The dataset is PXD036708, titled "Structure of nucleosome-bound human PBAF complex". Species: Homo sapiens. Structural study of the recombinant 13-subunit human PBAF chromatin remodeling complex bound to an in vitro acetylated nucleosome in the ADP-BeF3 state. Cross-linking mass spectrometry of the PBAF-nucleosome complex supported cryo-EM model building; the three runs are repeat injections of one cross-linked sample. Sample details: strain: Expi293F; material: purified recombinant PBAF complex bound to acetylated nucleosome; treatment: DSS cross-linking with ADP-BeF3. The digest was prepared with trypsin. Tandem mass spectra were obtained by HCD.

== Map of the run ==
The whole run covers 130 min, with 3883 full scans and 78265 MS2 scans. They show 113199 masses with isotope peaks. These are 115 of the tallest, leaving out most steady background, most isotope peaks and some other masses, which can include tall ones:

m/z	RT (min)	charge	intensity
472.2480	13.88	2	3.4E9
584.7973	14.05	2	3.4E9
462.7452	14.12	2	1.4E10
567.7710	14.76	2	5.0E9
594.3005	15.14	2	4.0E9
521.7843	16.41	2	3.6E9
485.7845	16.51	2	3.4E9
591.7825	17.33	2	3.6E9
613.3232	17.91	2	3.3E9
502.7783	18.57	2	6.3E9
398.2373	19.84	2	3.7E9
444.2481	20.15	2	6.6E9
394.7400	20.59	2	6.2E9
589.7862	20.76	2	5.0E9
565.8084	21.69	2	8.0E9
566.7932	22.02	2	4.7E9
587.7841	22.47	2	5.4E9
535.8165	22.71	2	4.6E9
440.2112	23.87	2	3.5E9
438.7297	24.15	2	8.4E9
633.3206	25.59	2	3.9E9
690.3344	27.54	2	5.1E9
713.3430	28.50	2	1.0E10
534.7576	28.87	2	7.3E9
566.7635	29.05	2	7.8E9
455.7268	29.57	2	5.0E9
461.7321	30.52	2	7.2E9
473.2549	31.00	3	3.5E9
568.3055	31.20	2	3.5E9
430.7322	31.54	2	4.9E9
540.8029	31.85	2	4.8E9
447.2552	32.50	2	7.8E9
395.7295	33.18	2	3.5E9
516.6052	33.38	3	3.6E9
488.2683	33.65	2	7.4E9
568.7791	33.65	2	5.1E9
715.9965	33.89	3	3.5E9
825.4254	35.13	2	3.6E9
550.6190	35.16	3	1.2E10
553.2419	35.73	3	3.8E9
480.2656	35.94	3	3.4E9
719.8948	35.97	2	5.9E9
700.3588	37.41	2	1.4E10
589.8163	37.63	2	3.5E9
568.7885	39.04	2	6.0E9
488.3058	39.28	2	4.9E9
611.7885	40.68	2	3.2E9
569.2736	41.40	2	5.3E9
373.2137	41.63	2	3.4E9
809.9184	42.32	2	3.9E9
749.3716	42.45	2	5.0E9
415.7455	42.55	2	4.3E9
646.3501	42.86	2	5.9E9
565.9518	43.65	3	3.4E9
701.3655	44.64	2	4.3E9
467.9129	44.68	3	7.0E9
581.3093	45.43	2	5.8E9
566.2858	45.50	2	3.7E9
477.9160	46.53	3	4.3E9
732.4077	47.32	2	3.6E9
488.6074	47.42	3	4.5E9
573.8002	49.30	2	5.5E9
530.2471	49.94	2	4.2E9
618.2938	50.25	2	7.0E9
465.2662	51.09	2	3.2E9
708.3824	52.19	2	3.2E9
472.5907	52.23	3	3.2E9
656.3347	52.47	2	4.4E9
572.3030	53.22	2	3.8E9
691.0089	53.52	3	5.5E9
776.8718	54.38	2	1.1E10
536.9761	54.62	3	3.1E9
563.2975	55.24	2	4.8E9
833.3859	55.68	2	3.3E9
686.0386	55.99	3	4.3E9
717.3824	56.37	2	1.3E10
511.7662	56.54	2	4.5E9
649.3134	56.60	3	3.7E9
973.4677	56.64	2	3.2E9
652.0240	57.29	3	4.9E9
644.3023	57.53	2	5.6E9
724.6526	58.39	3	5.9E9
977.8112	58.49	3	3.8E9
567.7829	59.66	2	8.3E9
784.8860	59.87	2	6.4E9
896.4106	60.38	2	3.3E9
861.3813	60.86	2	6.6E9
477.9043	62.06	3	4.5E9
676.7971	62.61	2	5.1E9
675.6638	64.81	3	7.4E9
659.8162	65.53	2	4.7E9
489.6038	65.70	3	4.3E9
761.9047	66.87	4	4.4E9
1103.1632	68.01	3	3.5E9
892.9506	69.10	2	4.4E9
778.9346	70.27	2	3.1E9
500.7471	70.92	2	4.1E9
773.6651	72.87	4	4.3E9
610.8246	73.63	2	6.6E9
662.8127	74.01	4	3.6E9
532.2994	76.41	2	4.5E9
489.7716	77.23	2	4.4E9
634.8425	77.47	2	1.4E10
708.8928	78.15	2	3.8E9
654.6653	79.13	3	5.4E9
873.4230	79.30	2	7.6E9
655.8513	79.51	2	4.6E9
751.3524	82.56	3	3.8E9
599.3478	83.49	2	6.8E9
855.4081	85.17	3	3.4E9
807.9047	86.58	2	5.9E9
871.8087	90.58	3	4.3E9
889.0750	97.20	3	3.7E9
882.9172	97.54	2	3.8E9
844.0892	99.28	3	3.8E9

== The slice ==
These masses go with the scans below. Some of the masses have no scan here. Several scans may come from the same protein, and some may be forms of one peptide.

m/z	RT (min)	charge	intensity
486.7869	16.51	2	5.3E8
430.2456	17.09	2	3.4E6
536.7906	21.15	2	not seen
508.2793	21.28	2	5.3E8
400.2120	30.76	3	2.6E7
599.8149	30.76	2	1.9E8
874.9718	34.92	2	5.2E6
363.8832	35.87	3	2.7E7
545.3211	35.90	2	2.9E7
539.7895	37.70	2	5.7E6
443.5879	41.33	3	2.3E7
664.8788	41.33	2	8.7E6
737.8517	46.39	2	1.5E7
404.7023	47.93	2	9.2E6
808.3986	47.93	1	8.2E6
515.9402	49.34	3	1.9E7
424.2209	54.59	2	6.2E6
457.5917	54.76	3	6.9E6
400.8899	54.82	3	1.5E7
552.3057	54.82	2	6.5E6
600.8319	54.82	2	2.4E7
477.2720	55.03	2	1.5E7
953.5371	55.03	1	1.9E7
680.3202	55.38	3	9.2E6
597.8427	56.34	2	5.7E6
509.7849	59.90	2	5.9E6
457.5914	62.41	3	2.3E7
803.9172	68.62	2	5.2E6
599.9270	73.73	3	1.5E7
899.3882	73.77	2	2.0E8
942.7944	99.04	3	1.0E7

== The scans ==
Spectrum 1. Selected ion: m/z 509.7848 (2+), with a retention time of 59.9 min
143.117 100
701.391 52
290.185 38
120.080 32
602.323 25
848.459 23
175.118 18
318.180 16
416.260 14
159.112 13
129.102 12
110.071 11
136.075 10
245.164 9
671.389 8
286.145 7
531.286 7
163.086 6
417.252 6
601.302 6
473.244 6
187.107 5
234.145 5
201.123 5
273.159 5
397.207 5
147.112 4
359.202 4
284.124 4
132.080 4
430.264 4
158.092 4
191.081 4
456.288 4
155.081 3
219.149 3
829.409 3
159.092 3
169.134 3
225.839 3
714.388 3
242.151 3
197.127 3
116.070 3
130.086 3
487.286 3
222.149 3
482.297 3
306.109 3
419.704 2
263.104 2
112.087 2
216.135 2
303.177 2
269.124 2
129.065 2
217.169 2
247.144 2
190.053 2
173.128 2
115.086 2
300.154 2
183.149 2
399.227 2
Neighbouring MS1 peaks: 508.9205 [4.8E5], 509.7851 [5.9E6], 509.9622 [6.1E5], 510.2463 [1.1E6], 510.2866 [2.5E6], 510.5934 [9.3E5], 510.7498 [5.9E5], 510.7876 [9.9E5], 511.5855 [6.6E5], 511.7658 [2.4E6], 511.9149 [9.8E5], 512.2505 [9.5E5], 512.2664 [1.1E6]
Shortlist:
1. [Carbamidomethyl]-LFVADLQR 0.85
Identified fragments: immonium R-NH3 = 112.09, immonium F = 120.08, a1 = 143.12, y1-NH3 = 158.09, y1 = 175.12, internal-FV-CO = 219.15, internal-LQ = 242.15, internal-FV = 247.14, a2 = 290.19, internal-ADL = 300.15, y2 = 303.18, b2 = 318.18, y3 = 416.26, b3 = 417.25, y4 = 531.29, y5 = 602.32, y6 = 701.39, y7 = 848.46

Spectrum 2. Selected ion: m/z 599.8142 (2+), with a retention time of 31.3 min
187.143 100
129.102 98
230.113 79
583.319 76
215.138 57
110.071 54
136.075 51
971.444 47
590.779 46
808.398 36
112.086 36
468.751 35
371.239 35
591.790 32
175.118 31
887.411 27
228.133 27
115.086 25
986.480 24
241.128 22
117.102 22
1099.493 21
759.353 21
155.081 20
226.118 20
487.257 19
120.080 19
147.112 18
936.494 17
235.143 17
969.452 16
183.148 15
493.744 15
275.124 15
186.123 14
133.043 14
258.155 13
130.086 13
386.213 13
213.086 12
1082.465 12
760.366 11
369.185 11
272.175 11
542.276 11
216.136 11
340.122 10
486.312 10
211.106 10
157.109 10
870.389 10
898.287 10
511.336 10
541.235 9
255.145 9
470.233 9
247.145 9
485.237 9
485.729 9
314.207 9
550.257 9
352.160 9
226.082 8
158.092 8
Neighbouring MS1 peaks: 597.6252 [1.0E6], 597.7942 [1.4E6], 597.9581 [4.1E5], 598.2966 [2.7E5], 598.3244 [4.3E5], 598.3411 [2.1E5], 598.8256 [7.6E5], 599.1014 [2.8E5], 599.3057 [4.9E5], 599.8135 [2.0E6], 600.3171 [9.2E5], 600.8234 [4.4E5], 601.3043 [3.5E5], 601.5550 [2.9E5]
Shortlist:
1. KVYPGLSC[Carbamidomethyl]FK 0.90
Identified fragments: immonium F = 120.08, y1-H2O = 129.10, y1-NH3 = 130.09, immonium C(cam) = 133.04, immonium Y = 136.08, y1 = 147.11, y4 = 541.24, y7 = 808.40

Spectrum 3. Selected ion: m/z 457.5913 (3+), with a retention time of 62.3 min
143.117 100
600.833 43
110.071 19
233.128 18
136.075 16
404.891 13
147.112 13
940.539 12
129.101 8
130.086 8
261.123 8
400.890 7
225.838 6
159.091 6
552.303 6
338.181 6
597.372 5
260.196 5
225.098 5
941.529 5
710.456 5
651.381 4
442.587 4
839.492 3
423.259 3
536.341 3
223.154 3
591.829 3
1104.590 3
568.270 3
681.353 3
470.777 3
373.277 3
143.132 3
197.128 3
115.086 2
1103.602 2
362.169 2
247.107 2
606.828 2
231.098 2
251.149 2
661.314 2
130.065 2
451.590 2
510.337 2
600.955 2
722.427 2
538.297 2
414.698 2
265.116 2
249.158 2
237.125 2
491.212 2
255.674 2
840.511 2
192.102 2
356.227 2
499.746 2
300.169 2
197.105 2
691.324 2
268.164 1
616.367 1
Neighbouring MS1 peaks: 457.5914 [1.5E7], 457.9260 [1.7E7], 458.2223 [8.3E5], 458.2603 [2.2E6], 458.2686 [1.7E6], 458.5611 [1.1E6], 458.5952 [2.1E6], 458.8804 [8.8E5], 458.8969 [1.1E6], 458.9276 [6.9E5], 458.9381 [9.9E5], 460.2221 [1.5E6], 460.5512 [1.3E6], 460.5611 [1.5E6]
Shortlist:
1. [Carbamidomethyl]-IPYTELSHIIK 0.85
Identified fragments: immonium H = 110.07, y1-H2O = 129.10, y1-NH3 = 130.09, immonium Y = 136.08, a1 = 143.12, y1 = 147.11, internal-HI-CO = 223.15, internal-SH = 225.10, internal-TE = 231.10, internal-PY-CO = 233.13, internal-YT-CO = 237.13, internal-YT-H2O = 247.11, internal-HI = 251.15, y4++ = 255.67, y2 = 260.20, internal-PY = 261.12, internal-YT = 265.12, b2 = 268.16, internal-LSH = 338.18, internal-PYT = 362.17, y3 = 373.28, y10+++ = 400.89, precursor-H2O+++ = 451.59, y8++ = 470.78, internal-PYTE = 491.21, b8++ = 499.75, y4 = 510.34, y9++ = 552.30, y10-H2O++ = 591.83, y5 = 597.37, y10++ = 600.83, b5 = 661.31, internal-PYTELS = 691.32, y6 = 710.46, y7 = 839.49, y8 = 940.54, y9 = 1103.60

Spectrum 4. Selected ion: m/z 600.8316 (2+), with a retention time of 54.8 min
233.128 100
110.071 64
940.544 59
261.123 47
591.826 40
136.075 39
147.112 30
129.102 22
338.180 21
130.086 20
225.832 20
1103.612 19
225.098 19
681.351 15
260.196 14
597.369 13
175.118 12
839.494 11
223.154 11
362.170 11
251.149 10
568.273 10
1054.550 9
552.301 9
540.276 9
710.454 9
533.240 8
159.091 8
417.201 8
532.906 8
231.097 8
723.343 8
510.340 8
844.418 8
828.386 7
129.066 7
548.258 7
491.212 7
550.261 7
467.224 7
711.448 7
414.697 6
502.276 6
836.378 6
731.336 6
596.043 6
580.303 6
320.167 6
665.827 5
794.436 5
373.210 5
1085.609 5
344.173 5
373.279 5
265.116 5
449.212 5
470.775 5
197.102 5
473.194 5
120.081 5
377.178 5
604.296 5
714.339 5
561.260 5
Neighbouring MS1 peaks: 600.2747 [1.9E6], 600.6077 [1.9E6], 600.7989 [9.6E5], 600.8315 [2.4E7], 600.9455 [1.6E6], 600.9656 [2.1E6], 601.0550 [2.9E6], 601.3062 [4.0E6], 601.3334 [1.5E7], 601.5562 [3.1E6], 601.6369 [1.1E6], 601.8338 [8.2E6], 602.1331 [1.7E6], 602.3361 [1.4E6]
Relative to scan 3, the neutral mass is about 170.10 Da lighter. The peaks in common include scan 3's y4, y5, y6, y7, y8, y8++, y9 and y9++. Shifted by that mass, divided by the ion's charge: scan 3's b5 to 491.21 (b4 here), b8++ to 414.70 (b7++ here).
Shortlist:
1. PYTELSHIIK 0.99
Identified fragments: immonium H = 110.07, y1-H2O = 129.10, y1-NH3 = 130.09, immonium Y = 136.08, y1 = 147.11, internal-SH-CO = 197.10, internal-HI-CO = 223.15, internal-SH = 225.10, internal-TE = 231.10, a2 = 233.13, internal-HI = 251.15, y2 = 260.20, b2 = 261.12, internal-YT = 265.12, internal-LSH = 338.18, b3 = 362.17, y3 = 373.28, b7++ = 414.70, internal-ELSH = 467.22, y8++ = 470.78, b4 = 491.21, y4 = 510.34, y9++ = 552.30, precursor-H2O++ = 591.83, y5 = 597.37, b5 = 604.30, y6 = 710.45, b7 = 828.39, y7 = 839.49, y8 = 940.54, b9 = 1054.55, y9 = 1103.61

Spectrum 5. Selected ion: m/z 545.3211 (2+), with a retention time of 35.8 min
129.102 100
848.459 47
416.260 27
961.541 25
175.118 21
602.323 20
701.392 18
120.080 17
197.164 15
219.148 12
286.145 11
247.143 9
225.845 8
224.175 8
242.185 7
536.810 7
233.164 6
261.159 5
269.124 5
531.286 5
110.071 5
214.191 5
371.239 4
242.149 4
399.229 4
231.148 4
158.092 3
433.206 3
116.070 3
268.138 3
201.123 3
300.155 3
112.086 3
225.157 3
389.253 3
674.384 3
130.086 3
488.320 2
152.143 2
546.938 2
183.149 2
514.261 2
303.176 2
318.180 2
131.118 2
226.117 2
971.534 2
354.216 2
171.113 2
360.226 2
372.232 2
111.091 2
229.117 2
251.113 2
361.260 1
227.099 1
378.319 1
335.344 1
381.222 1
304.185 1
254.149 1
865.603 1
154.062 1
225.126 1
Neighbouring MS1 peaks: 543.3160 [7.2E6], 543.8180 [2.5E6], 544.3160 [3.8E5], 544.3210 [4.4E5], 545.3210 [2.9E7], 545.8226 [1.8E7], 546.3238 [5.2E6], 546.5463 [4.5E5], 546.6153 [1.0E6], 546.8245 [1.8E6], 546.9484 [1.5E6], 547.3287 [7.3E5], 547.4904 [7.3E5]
Compared with scan 1, this peptide measures about 71.07 Da heavier. Recurring here: that scan's y1, y2, y3, y4, y5, y6 and y7. Moved by the same mass: scan 1's b2 to 389.25 (b3 here), b3 to 488.32 (b4 here).
Shortlist:
1. KLFVADLQR 0.99
Identified fragments: immonium R-NH3 = 112.09, immonium F = 120.08, y1-NH3 = 158.09, internal-VA = 171.11, y1 = 175.12, internal-DL-CO = 201.12, a2 = 214.19, internal-FV-CO = 219.15, b2-H2O = 224.18, b2-NH3 = 225.16, internal-DL = 229.12, internal-LF-CO = 233.16, internal-LQ = 242.15, b2 = 242.19, internal-FV = 247.14, internal-LF = 261.16, internal-ADL = 300.16, y2 = 303.18, internal-FVA = 318.18, internal-LFV = 360.23, a3 = 361.26, b3-H2O = 371.24, b3 = 389.25, y3-NH3 = 399.23, y3 = 416.26, internal-FVAD = 433.21, b4 = 488.32, y4-NH3 = 514.26, y4 = 531.29, precursor-NH3++ = 536.81, y5 = 602.32, b6 = 674.38, y6 = 701.39, y7 = 848.46, y8 = 961.54

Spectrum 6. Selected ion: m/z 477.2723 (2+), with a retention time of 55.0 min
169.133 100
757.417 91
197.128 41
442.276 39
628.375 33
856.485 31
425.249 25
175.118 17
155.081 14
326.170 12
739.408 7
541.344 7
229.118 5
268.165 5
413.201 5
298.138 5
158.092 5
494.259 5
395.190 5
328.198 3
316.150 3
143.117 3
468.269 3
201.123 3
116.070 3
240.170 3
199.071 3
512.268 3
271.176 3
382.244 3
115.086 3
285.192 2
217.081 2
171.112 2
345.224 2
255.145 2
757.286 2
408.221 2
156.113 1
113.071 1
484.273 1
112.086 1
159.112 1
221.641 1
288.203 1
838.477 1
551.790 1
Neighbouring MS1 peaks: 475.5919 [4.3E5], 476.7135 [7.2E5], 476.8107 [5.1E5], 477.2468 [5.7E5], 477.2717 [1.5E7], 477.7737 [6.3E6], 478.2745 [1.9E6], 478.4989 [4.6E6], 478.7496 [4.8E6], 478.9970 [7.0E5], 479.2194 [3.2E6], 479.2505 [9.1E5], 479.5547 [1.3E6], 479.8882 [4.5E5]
Shortlist:
1. PVESVPGIR 0.99
Identified fragments: immonium R-NH3 = 112.09, internal-GI-CO = 143.12, internal-PG = 155.08, y1-NH3 = 158.09, a2 = 169.13, internal-GI = 171.11, y1 = 175.12, b2 = 197.13, internal-ES-H2O = 199.07, internal-VE-CO = 201.12, internal-ES = 217.08, y4++ = 221.64, internal-VE = 229.12, internal-PGI = 268.17, y5++ = 271.18, y2 = 288.20, internal-VES-H2O = 298.14, internal-VES = 316.15, b3 = 326.17, y3-NH3 = 328.20, y3 = 345.22, b4-H2O = 395.19, b4 = 413.20, y4-NH3 = 425.25, y4 = 442.28, precursor-H2O++ = 468.27, a5 = 484.27, b5-H2O = 494.26, b5 = 512.27, y5 = 541.34, y6 = 628.38, y7-H2O = 739.41, y7 = 757.42, y8-H2O = 838.48, y8 = 856.49

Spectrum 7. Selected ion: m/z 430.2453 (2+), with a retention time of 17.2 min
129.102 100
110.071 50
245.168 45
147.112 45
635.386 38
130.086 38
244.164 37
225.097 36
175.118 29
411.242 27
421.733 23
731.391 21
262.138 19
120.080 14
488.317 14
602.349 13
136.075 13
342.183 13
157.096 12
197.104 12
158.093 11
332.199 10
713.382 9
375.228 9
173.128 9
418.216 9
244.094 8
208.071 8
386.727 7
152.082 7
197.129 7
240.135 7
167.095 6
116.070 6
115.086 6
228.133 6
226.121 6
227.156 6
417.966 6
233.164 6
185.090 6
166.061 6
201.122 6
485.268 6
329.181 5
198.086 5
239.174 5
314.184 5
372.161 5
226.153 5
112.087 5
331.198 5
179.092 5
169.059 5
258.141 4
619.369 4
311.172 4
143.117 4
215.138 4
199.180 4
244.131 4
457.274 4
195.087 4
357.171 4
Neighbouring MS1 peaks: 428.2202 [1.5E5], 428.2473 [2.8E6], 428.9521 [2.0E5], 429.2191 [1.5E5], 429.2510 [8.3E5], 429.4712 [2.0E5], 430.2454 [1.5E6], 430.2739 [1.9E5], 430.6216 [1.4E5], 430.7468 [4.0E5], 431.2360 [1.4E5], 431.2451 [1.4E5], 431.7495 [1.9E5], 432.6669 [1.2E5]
Shortlist:
1. KEGGLIDK 0.99
Identified fragments: y1-H2O = 129.10, y1-NH3 = 130.09, y1 = 147.11, internal-GGL = 228.13, b2-H2O = 240.14, y2-H2O = 244.13, b2 = 258.14, y2 = 262.14, y3 = 375.23, precursor-NH3++ = 421.73, a5 = 457.27, b5 = 485.27, y6 = 602.35, b7 = 713.38, y7 = 731.39

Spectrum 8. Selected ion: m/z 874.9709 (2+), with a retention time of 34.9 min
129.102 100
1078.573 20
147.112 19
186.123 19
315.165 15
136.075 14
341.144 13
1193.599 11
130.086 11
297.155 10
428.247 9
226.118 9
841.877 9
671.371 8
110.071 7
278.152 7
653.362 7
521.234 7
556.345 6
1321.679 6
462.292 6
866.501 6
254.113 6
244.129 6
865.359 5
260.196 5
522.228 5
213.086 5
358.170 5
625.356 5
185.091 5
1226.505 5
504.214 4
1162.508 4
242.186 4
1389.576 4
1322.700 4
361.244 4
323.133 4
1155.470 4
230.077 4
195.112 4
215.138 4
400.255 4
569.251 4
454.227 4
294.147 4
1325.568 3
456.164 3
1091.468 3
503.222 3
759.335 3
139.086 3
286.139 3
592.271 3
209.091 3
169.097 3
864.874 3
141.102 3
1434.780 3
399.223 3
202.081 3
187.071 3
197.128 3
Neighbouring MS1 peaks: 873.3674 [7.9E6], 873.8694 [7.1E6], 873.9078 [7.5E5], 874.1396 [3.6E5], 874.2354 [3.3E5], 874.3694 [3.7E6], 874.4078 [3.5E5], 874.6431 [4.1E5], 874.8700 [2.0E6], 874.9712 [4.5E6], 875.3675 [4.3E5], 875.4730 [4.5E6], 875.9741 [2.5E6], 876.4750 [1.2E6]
Shortlist:
1. GKELKDPDQLYTTLK 0.99
Identified fragments: y1-H2O = 129.10, y1-NH3 = 130.09, immonium Y = 136.08, y1 = 147.11, b2-NH3 = 169.10, b2 = 186.12, y2-H2O = 242.19, y2 = 260.20, b3-H2O = 297.16, b3 = 315.17, internal-PDQ = 341.14, y3 = 361.24, a4 = 400.26, b4 = 428.25, internal-PDQL = 454.23, y4 = 462.29, b5 = 556.35, y5 = 625.36, b6-H2O = 653.36, b6 = 671.37, y7 = 866.50, y9 = 1078.57, y10 = 1193.60, y12 = 1434.78

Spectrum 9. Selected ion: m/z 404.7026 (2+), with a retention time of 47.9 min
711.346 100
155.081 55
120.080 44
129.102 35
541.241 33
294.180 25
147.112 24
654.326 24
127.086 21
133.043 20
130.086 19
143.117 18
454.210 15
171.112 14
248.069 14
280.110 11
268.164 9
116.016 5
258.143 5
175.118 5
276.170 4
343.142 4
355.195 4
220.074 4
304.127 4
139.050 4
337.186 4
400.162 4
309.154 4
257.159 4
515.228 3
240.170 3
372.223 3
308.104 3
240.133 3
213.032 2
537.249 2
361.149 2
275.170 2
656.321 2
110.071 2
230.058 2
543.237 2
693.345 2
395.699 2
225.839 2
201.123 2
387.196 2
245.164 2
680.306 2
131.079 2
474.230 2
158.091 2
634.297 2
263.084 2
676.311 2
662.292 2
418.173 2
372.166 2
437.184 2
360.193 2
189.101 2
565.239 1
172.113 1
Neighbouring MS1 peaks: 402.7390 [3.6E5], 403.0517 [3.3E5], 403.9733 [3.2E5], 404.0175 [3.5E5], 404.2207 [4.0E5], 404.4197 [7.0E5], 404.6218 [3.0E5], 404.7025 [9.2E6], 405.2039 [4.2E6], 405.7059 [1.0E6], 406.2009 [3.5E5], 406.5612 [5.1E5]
Shortlist:
1. PGLSC[Carbamidomethyl]FK 0.99
Identified fragments: immonium F = 120.08, a2 = 127.09, y1-H2O = 129.10, y1-NH3 = 130.09, immonium C(cam) = 133.04, internal-GL-CO = 143.12, y1 = 147.11, b2 = 155.08, internal-GL = 171.11, internal-GL isotope = 172.11, internal-LS = 201.12, internal-SC[Carbamidomethyl]-CO = 220.07, internal-SC[Carbamidomethyl]-H2O = 230.06, internal-GLS-H2O = 240.13, a3 = 240.17, internal-SC[Carbamidomethyl] = 248.07, internal-GLS = 258.14, b3 = 268.16, y2-H2O = 276.17, internal-C[Carbamidomethyl]F-CO = 280.11, y2 = 294.18, internal-C[Carbamidomethyl]F = 308.10, b4-H2O = 337.19, b4 = 355.20, precursor-H2O++ = 395.70, internal-GLSC[Carbamidomethyl] = 418.17, y3-NH3 = 437.18, y3 = 454.21, b5 = 515.23, y4 = 541.24, a6 = 634.30, y5 = 654.33, b6 = 662.29, y6 = 711.35

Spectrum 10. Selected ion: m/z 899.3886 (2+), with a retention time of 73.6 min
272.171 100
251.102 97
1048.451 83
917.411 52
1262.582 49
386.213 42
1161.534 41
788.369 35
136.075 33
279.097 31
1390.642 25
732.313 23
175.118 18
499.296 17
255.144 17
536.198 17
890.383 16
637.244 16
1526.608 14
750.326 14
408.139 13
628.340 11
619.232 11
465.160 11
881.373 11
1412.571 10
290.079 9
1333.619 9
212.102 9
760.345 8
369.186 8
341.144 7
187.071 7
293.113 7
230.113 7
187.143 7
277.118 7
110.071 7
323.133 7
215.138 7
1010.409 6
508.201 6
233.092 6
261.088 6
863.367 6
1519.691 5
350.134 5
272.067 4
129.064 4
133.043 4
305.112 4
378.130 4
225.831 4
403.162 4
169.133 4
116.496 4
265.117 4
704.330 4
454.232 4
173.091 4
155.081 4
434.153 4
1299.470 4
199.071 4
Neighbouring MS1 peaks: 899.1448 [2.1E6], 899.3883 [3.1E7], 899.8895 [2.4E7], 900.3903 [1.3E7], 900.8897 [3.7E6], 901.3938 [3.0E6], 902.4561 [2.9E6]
Shortlist:
1. DYEGATLMEC[Carbamidomethyl]ELNPR 0.99
Identified fragments: internal-GA = 129.06, immonium C(cam) = 133.04, immonium Y = 136.08, internal-AT-H2O = 155.08, internal-AT = 173.09, y1 = 175.12, internal-EG = 187.07, internal-TL-CO = 187.14, internal-NP = 212.10, internal-TL = 215.14, internal-GAT = 230.11, a2 = 251.10, y2-NH3 = 255.14, b2-H2O = 261.09, internal-YE-CO = 265.12, internal-EC[Carbamidomethyl]-H2O = 272.07, y2 = 272.17, b2 = 279.10, internal-EC[Carbamidomethyl] = 290.08, internal-YE = 293.11, internal-YEG = 350.13, y3-NH3 = 369.19, y3 = 386.21, internal-C[Carbamidomethyl]EL = 403.16, b3 = 408.14, internal-ELNP = 454.23, b4 = 465.16, y4 = 499.30, a5 = 508.20, b5 = 536.20, b6-H2O = 619.23, y5 = 628.34, b6 = 637.24, b7-H2O = 732.31, b7 = 750.33, y13++ = 760.35, y6 = 788.37, b8 = 881.37, precursor-H2O++ = 890.38, y7 = 917.41, b9 = 1010.41, y8 = 1048.45, y9 = 1161.53, y10 = 1262.58, b11 = 1299.47, y11 = 1333.62, y12 = 1390.64, b12 = 1412.57, y13 = 1519.69, b13 = 1526.61

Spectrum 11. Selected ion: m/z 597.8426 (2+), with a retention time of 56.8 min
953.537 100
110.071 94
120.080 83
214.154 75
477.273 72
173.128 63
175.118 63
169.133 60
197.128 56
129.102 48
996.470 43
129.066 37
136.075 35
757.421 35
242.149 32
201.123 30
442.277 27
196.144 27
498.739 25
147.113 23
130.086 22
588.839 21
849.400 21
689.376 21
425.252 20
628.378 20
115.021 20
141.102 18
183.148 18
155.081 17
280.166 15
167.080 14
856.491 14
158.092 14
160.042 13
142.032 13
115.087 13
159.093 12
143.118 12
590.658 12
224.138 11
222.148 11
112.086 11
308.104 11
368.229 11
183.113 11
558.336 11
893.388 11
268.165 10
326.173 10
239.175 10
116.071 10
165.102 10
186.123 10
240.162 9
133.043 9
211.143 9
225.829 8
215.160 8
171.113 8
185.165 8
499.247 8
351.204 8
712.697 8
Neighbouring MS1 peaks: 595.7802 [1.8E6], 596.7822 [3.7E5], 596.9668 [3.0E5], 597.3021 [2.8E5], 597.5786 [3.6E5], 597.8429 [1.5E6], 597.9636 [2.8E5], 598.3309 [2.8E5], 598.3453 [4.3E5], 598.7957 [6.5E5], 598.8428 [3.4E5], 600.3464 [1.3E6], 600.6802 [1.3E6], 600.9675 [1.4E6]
Compared with scan 6, the neutral mass is about 241.14 Da heavier. Recurring here: scan 6's y1, y4, y6, y7 and y8.
Shortlist:
1. QIPVESVPGIR 0.99
Identified fragments: immonium R-NH3 = 112.09, y1-NH3 = 158.09, y1 = 175.12, a2 = 214.15, b2-H2O = 224.14, b2 = 242.15, internal-PGI = 268.17, internal-PVE = 326.17, y4-NH3 = 425.25, y4 = 442.28, y9++ = 477.27, precursor-H2O++ = 588.84, y6 = 628.38, y7 = 757.42, y8 = 856.49, y9 = 953.54

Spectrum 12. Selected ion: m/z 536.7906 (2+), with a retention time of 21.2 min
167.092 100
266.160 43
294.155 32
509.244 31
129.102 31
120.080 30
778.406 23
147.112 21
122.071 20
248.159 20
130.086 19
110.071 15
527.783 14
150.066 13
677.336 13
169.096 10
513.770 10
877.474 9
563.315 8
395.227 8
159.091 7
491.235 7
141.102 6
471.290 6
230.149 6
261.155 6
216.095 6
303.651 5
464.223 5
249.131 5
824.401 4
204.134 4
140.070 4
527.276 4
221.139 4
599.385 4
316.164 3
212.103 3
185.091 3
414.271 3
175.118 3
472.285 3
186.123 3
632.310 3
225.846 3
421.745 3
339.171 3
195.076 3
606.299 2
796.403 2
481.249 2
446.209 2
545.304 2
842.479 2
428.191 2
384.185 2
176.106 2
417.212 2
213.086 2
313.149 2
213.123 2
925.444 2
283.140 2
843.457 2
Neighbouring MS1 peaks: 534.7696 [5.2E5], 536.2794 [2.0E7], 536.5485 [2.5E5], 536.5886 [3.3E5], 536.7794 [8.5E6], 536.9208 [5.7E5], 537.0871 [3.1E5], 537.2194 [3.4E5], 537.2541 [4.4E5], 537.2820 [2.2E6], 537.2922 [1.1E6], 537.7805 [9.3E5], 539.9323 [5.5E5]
Shortlist:
1. ETGWK[Carbamidomethyl]PLGK 0.30
Identified fragments: y1-H2O = 129.10, y1-NH3 = 130.09, y1 = 147.11, immonium W = 159.09, y2-H2O = 186.12, y2 = 204.13, b2-H2O = 213.09, y4 = 414.27, y7++ = 421.75, precursor-H2O++ = 527.78, y5 = 599.39, y7 = 842.48

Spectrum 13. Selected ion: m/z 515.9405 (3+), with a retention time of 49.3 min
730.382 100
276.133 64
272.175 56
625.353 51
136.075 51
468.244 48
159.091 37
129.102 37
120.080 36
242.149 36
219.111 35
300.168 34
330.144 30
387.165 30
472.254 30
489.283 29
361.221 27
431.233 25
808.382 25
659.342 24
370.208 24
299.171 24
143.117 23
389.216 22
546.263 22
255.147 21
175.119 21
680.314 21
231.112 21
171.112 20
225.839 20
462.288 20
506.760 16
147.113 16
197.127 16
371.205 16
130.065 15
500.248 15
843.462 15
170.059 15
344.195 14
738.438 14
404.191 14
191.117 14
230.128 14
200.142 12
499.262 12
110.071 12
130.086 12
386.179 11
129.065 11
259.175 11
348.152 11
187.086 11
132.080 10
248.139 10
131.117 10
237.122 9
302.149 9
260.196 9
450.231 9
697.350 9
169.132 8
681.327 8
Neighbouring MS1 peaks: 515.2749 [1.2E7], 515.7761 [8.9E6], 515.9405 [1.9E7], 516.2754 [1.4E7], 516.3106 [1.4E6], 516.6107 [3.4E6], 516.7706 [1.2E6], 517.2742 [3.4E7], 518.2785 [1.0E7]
Against scan 8, the neutral mass is about 203.13 Da lighter. The peaks in common include scan 8's y1, y2, y4 and y5. Shifted by that mass: scan 8's b6 to 468.24 (b4 here).
Shortlist:
1. [Glu->pyro-Glu]-ELKDPDQLYTTLK 0.70
Identified fragments: y1-H2O = 129.10, y1-NH3 = 130.09, immonium Y = 136.08, y1 = 147.11, a2 = 197.13, y2 = 260.20, b4-H2O = 450.23, y4 = 462.29, b4 = 468.24, y5 = 625.35, y6 = 738.44, b7 = 808.38

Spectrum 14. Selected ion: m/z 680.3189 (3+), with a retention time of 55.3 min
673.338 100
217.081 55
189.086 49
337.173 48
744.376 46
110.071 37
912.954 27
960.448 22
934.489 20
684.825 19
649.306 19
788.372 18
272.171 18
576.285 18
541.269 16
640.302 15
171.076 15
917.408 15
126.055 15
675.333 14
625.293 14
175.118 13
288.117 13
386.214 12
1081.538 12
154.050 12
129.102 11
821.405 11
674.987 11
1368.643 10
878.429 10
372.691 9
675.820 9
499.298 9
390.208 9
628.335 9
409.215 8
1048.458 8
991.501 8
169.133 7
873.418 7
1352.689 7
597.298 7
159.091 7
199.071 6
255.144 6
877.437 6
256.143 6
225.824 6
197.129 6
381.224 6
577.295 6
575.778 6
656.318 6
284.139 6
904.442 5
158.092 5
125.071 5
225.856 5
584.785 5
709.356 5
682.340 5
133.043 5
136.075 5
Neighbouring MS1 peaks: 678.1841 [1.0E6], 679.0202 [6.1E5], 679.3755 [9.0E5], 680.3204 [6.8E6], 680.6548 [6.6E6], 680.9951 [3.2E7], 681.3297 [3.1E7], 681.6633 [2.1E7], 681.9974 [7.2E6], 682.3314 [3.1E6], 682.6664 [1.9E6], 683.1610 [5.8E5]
Against scan 10, this peptide measures about 241.17 Da heavier. Shared peaks include that scan's y1, y2, y3, y4, y5, y6, y7 and y8. Shifted by that mass: that scan's b3 to 649.31 (b5 here), b6 to 878.43 (b8 here), b7 to 991.50 (b9 here).
Shortlist:
1. IKDYEGATLMEC[Carbamidomethyl]ELNPR 0.99
Identified fragments: immonium C(cam) = 133.04, immonium Y = 136.08, y1-NH3 = 158.09, y1 = 175.12, y2-NH3 = 255.14, y2 = 272.17, y3 = 386.21, y4 = 499.30, y5 = 628.34, b5 = 649.31, y6 = 788.37, b8 = 878.43, y7 = 917.41, b9 = 991.50, y8 = 1048.46

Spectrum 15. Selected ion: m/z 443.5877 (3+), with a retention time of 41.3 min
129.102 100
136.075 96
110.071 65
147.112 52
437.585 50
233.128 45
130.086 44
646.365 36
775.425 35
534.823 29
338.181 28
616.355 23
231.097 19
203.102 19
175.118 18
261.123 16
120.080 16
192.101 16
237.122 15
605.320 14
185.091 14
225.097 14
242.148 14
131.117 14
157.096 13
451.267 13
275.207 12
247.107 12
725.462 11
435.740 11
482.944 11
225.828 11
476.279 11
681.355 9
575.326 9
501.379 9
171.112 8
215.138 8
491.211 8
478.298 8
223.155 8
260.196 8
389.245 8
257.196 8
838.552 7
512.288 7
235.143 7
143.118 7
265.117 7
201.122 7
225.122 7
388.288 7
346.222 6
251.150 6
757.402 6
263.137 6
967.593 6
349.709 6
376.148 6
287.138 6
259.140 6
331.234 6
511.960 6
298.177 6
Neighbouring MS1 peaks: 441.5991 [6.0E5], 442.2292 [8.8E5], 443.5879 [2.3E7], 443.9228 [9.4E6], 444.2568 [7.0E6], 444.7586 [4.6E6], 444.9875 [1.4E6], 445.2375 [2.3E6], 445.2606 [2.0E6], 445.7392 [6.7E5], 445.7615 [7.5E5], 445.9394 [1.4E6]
Against scan 4, the neutral mass is about 128.09 Da heavier. Shared peaks include scan 4's b2, b4 and y1. Moved by the same mass: scan 4's y2 to 388.29 (y3 here), y3 to 501.38 (y4 here), y5 to 725.46 (y6 here), y6 to 838.55 (y7 here), y7 to 967.59 (y8 here).
Shortlist:
1. PYTELSHIIKK 0.99
Identified fragments: immonium H = 110.07, y1-H2O = 129.10, y1-NH3 = 130.09, immonium Y = 136.08, y1 = 147.11, internal-LS = 201.12, internal-TE-CO = 203.10, internal-HI-CO = 223.16, internal-SH = 225.10, internal-TE = 231.10, a2 = 233.13, internal-YT-CO = 237.12, internal-YT-H2O = 247.11, internal-HI = 251.15, y2-H2O = 257.20, b2 = 261.12, internal-YT = 265.12, y2 = 275.21, internal-LSH = 338.18, y3 = 388.29, precursor-H2O+++ = 437.59, internal-LSHI = 451.27, b4 = 491.21, y4 = 501.38, y9++ = 534.82, y10++ = 616.36, y6 = 725.46, y7 = 838.55, y8 = 967.59

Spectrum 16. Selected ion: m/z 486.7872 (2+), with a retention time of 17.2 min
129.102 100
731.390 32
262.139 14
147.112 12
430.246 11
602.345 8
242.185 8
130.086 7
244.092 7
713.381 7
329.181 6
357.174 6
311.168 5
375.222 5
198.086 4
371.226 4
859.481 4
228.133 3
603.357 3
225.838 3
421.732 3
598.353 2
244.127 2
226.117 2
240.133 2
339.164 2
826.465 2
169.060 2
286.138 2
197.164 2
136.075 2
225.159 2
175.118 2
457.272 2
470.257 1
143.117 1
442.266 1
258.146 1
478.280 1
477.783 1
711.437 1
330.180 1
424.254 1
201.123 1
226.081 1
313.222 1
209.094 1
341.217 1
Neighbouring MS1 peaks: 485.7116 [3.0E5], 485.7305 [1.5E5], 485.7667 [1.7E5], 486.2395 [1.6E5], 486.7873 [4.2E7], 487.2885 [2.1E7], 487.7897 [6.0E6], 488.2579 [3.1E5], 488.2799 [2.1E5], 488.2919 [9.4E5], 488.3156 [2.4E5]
Compared with scan 7, the neutral mass is about 113.08 Da heavier. Shared peaks include scan 7's y1, y2, y3, y6 and y7. Shifted by that mass: that scan's b2 to 371.23 (b3 here), b5 to 598.35 (b6 here), b7 to 826.47 (b8 here).
Shortlist:
1. LKEGGLIDK 0.99
Identified fragments: y1-H2O = 129.10, y1-NH3 = 130.09, y1 = 147.11, b2-NH3 = 225.16, internal-EGG-H2O = 226.08, internal-GGL = 228.13, internal-KE-H2O = 240.13, b2 = 242.19, internal-EGG = 244.09, y2-H2O = 244.13, internal-KE = 258.15, y2 = 262.14, internal-GGLI = 341.22, internal-EGGL = 357.17, b3 = 371.23, y3 = 375.22, y8-NH3++ = 421.73, y8++ = 430.25, precursor-H2O++ = 477.78, precursor-H2O++ isotope = 478.28, b6 = 598.35, y6 = 602.35, b7 = 711.44, y7-H2O = 713.38, y7 = 731.39, b8 = 826.47, y8 = 859.48

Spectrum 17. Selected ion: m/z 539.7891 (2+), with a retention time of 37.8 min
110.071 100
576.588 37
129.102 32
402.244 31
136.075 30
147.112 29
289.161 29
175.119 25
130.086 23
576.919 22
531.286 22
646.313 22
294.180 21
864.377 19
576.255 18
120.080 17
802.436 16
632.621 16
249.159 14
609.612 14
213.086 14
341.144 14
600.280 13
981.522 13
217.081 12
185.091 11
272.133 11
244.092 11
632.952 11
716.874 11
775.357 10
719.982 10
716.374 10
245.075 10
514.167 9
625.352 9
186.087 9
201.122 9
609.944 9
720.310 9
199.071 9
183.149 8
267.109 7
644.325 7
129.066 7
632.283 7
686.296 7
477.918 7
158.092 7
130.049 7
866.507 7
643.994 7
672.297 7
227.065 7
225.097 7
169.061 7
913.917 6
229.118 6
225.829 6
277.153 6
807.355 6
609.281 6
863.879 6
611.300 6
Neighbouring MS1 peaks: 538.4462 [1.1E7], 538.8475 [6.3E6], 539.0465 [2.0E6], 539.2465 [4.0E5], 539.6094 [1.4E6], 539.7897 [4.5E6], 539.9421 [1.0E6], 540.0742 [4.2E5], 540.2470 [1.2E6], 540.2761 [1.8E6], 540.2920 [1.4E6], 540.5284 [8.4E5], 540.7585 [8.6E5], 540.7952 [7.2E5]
Shortlist:
1. PDQLYTTLK 0.80
Identified fragments: y1-H2O = 129.10, y1-NH3 = 130.09, immonium Y = 136.08, y1 = 147.11, a2 = 185.09, b2 = 213.09, b3 = 341.14, y5 = 625.35, y8 = 981.52

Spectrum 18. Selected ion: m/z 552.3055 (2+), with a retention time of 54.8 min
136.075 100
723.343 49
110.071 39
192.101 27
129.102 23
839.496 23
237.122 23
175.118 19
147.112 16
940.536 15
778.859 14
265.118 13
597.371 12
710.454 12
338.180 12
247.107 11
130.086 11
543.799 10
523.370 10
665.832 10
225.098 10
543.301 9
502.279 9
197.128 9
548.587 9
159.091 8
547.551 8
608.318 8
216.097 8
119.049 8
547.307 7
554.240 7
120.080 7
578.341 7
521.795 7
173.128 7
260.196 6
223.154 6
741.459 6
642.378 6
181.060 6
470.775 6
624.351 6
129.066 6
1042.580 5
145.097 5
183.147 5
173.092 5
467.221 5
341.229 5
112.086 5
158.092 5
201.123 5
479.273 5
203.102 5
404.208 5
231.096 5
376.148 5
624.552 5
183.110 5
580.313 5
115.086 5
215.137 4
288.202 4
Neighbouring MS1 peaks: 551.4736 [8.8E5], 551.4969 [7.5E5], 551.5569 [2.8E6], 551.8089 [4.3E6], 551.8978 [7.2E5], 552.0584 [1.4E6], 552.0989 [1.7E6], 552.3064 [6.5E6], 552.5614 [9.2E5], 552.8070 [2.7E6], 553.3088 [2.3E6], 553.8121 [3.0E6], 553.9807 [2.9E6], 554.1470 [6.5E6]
Relative to scan 4, this peptide measures about 97.05 Da lighter. The two peak together, so the shorter may have broken off the longer in the ion source. Shared peaks include that scan's y1, y2, y5, y6, y7, y8 and y8++. Moved by the same mass: scan 4's b3 to 265.12 (b2 here).
Shortlist:
1. YTELSHIIK 0.99
Identified fragments: immonium H = 110.07, y1-H2O = 129.10, y1-NH3 = 130.09, immonium Y = 136.08, y1 = 147.11, internal-LS-CO = 173.13, internal-LS = 201.12, internal-TE-CO = 203.10, internal-SH = 225.10, internal-TE = 231.10, a2 = 237.12, b2-H2O = 247.11, y2 = 260.20, b2 = 265.12, internal-LSH = 338.18, b3-H2O = 376.15, internal-ELSH = 467.22, y8++ = 470.78, precursor-H2O++ = 543.30, precursor-NH3++ = 543.80, y5 = 597.37, y6 = 710.45, y7 = 839.50, y8 = 940.54

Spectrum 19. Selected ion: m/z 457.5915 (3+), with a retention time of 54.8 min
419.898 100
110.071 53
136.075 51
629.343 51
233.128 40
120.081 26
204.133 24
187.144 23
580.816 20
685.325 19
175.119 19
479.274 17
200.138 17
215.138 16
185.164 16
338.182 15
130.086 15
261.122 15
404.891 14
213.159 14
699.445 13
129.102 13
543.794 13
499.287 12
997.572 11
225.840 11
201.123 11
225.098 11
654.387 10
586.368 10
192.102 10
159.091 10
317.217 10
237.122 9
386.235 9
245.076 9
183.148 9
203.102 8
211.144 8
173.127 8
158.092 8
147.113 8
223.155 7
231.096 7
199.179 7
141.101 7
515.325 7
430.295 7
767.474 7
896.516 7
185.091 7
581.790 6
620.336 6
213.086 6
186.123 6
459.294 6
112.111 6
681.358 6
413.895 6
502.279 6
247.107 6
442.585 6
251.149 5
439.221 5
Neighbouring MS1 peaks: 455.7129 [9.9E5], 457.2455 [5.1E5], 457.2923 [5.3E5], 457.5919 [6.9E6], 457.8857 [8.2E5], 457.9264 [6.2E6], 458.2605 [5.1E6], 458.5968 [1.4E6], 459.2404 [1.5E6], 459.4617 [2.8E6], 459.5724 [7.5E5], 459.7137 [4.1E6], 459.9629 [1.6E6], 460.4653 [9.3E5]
Shortlist:
1. IPYTELSH[Carbamidomethyl]IIK 0.20
2. IPYTELSHIIK[Carbamidomethyl] 0.20
Identified fragments, assuming the first: immonium H = 110.07, y1-H2O = 129.10, y1-NH3 = 130.09, immonium Y = 136.08, y1 = 147.11, a2 = 183.15, y3++ = 187.14, b2 = 211.14, y10+++ = 419.90, y8++ = 499.29, y9++ = 580.82, y10-H2O++ = 620.34, y10++ = 629.34, y5 = 654.39, y6 = 767.47, y7 = 896.52, y8 = 997.57

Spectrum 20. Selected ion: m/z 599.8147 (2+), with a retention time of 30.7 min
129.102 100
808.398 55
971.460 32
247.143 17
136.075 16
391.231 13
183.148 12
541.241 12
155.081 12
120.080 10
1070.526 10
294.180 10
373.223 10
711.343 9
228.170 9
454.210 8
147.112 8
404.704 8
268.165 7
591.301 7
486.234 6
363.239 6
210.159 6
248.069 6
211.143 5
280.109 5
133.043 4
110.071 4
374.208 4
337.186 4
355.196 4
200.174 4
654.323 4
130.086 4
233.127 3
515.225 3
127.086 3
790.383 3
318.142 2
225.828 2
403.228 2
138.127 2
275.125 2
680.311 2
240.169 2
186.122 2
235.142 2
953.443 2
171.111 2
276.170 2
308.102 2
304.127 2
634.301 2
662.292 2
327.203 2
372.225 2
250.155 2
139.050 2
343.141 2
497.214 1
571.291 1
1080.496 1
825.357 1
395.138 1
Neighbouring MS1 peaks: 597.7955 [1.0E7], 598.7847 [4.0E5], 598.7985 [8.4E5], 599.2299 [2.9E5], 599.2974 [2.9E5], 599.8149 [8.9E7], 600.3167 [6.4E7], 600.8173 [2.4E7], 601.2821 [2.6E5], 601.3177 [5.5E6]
The same precursor as scan 2. Shared peaks include scan 2's y1, y4 and y7.
Shortlist:
1. KVYPGLSC[Carbamidomethyl]FK 0.99
Identified fragments: immonium F = 120.08, internal-PG-CO = 127.09, y1-H2O = 129.10, y1-NH3 = 130.09, immonium C(cam) = 133.04, immonium Y = 136.08, y1 = 147.11, internal-PG = 155.08, internal-GL = 171.11, a2 = 200.17, b2-H2O = 210.16, b2-NH3 = 211.14, b2 = 228.17, internal-SC[Carbamidomethyl] = 248.07, internal-PGL = 268.17, y2-H2O = 276.17, y2 = 294.18, internal-YPG = 318.14, internal-PGLS = 355.20, a3 = 363.24, b3-H2O = 373.22, b3-NH3 = 374.21, b3 = 391.23, internal-SC[Carbamidomethyl]F = 395.14, y7++ = 404.70, y3 = 454.21, y8++ = 486.23, internal-PGLSC[Carbamidomethyl] = 515.23, y4 = 541.24, precursor-NH3++ = 591.30, y5 = 654.32, internal-PGLSC[Carbamidomethyl]F = 662.29, y6 = 711.34, y7-H2O = 790.38, y7 = 808.40, y8-H2O = 953.44, y8 = 971.46, y9 = 1070.53

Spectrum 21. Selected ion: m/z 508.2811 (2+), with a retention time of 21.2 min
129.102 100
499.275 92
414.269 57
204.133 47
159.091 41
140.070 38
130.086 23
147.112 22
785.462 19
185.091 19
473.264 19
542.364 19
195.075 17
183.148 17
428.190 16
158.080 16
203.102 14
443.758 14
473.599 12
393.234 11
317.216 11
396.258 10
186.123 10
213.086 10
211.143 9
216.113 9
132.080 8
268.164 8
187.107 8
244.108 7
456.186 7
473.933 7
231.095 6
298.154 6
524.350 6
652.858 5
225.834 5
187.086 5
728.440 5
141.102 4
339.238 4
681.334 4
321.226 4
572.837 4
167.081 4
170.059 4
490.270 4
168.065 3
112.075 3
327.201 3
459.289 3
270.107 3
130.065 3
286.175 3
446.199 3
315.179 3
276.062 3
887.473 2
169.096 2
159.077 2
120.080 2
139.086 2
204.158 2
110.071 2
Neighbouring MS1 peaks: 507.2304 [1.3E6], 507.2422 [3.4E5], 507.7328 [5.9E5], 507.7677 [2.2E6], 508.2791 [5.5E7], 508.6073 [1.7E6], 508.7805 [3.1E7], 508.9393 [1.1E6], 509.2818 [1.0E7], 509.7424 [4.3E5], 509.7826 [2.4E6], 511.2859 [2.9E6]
Shortlist:
1. ETGWKPLGK 0.99
Identified fragments: y1-H2O = 129.10, y1-NH3 = 130.09, y1 = 147.11, internal-TG = 159.08, immonium W = 159.09, internal-PL-CO = 183.15, y2-H2O = 186.12, y2-NH3 = 187.11, a2 = 203.10, y2 = 204.13, internal-PL = 211.14, b2-H2O = 213.09, internal-GW-CO = 216.11, b2 = 231.10, internal-GW = 244.11, internal-PLG = 268.16, b3-H2O = 270.11, internal-WK = 315.18, y3 = 317.22, internal-KPL = 339.24, y7++ = 393.23, y4-H2O = 396.26, y4 = 414.27, y8++ = 443.76, b4-H2O = 456.19, precursor-H2O++ = 499.28, y5 = 542.36, b6-H2O = 681.33, y6 = 728.44, y7 = 785.46

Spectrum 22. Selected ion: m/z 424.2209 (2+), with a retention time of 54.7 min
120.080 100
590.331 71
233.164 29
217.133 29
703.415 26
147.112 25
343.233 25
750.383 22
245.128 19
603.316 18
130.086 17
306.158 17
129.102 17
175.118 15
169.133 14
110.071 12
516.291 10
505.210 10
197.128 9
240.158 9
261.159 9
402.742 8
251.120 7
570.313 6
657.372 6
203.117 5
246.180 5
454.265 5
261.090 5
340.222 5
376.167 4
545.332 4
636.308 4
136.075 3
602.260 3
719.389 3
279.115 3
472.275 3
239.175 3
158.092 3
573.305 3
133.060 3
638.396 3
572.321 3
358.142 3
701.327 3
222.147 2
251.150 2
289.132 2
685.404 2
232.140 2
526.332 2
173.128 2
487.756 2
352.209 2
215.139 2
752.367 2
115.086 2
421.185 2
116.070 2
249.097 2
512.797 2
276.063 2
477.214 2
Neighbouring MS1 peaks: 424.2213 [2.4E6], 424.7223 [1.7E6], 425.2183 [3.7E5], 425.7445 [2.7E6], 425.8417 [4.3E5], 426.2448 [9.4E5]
Shortlist:
1. PFMEPVK 0.99
Identified fragments: immonium F = 120.08, y1-H2O = 129.10, y1-NH3 = 130.09, y1 = 147.11, internal-PV-CO = 169.13, internal-PV = 197.13, a2 = 217.13, b2 = 245.13, y2 = 246.18, internal-FM-CO = 251.12, internal-ME = 261.09, internal-FM = 279.12, y3 = 343.23, internal-MEP = 358.14, b3 = 376.17, y4-H2O = 454.27, y4 = 472.28, a4 = 477.21, b4 = 505.21, b5 = 602.26, y5 = 603.32, b6 = 701.33, y6 = 750.38

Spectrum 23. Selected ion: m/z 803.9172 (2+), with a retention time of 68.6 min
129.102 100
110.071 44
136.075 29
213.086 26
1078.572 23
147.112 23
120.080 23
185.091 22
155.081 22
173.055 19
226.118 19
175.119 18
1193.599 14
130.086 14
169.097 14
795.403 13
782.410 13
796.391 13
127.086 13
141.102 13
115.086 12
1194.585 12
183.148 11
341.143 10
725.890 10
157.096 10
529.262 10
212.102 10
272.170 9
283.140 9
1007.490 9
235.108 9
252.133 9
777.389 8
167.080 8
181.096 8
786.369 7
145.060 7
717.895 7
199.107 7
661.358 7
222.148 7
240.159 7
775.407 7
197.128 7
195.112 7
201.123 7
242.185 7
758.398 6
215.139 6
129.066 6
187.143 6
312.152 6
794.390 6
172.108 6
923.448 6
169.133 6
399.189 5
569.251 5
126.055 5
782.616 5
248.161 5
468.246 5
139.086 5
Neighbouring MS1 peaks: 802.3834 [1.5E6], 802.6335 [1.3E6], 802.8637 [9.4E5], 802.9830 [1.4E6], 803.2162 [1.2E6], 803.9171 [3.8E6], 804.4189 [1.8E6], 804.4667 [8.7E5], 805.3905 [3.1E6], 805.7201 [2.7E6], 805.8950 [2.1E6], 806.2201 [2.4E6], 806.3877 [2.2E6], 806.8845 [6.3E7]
Shortlist:
1. [Carbamyl]-ELKDPDQLYTTLK 0.40
Identified fragments: y1-H2O = 129.10, y1-NH3 = 130.09, immonium Y = 136.08, a1 = 145.06, y1 = 147.11, b1 = 173.06, y2-H2O = 242.19, internal-PDQ = 341.14, b4 = 529.26, y11++ = 661.36, y12++ = 717.90, precursor-NH3++ = 795.40, y9 = 1078.57, y10 = 1193.60

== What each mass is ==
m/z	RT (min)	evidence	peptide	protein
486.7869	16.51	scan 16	LKEGGLIDK	KAT2A
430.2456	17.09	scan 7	KEGGLIDK	KAT2A
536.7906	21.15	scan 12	ETGWK[Carbamidomethyl]PLGK (only a guess)	KAT2A, if the peptide is right
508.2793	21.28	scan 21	ETGWKPLGK	KAT2A
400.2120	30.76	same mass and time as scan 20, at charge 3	KVYPGLSC[Carbamidomethyl]FK	KAT2A (or a close relative)
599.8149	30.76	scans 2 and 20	KVYPGLSC[Carbamidomethyl]FK	KAT2A (or a close relative)
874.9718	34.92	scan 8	GKELKDPDQLYTTLK	KAT2A
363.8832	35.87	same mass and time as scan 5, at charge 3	KLFVADLQR	KAT2A
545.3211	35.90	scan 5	KLFVADLQR	KAT2A
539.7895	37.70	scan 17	PDQLYTTLK (uncertain)	KAT2A, if the peptide is right
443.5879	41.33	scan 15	PYTELSHIIKK	KAT2A
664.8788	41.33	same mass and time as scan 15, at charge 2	PYTELSHIIKK	KAT2A
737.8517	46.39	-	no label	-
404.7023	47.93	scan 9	PGLSC[Carbamidomethyl]FK	KAT2A (or a close relative)
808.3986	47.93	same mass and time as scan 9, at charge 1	PGLSC[Carbamidomethyl]FK	KAT2A (or a close relative)
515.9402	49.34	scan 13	[Glu->pyro-Glu]-ELKDPDQLYTTLK (uncertain)	KAT2A, if the peptide is right
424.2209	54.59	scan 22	PFMEPVK	KAT2A (or a close relative)
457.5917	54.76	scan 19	IPYTELSH[Carbamidomethyl]IIK (only a guess)	KAT2A, if the peptide is right
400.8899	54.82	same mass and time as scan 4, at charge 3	PYTELSHIIK	KAT2A
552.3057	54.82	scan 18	YTELSHIIK	KAT2A
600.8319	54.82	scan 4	PYTELSHIIK	KAT2A
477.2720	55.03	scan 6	PVESVPGIR	KAT2A
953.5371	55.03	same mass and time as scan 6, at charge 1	PVESVPGIR	KAT2A
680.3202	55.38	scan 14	IKDYEGATLMEC[Carbamidomethyl]ELNPR	KAT2A
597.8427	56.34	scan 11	QIPVESVPGIR	KAT2A
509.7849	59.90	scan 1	[Carbamidomethyl]-LFVADLQR	KAT2A
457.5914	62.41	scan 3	[Carbamidomethyl]-IPYTELSHIIK	KAT2A
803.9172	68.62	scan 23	[Carbamyl]-ELKDPDQLYTTLK (only a guess)	KAT2A, if the peptide is right
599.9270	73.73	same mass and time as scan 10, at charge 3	DYEGATLMEC[Carbamidomethyl]ELNPR	KAT2A
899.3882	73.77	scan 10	DYEGATLMEC[Carbamidomethyl]ELNPR	KAT2A
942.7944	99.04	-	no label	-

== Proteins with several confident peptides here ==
- Scans 1, 2, 3, 4, 5, 6, 7, 8, 9, 10, 11, 14, 15, 16, 18, 20, 21 and 22: 17 peptides of Histone acetyltransferase KAT2A (KAT2A, Q92830). These scans cover residues 642-670, 688-697, 702-721, 724-738, 752-758, 791-799 and 829-837 of its 837 residues. 3 of the peptides could also come from a close relative. Scans 12, 13, 17, 19 and 23 may belong here too.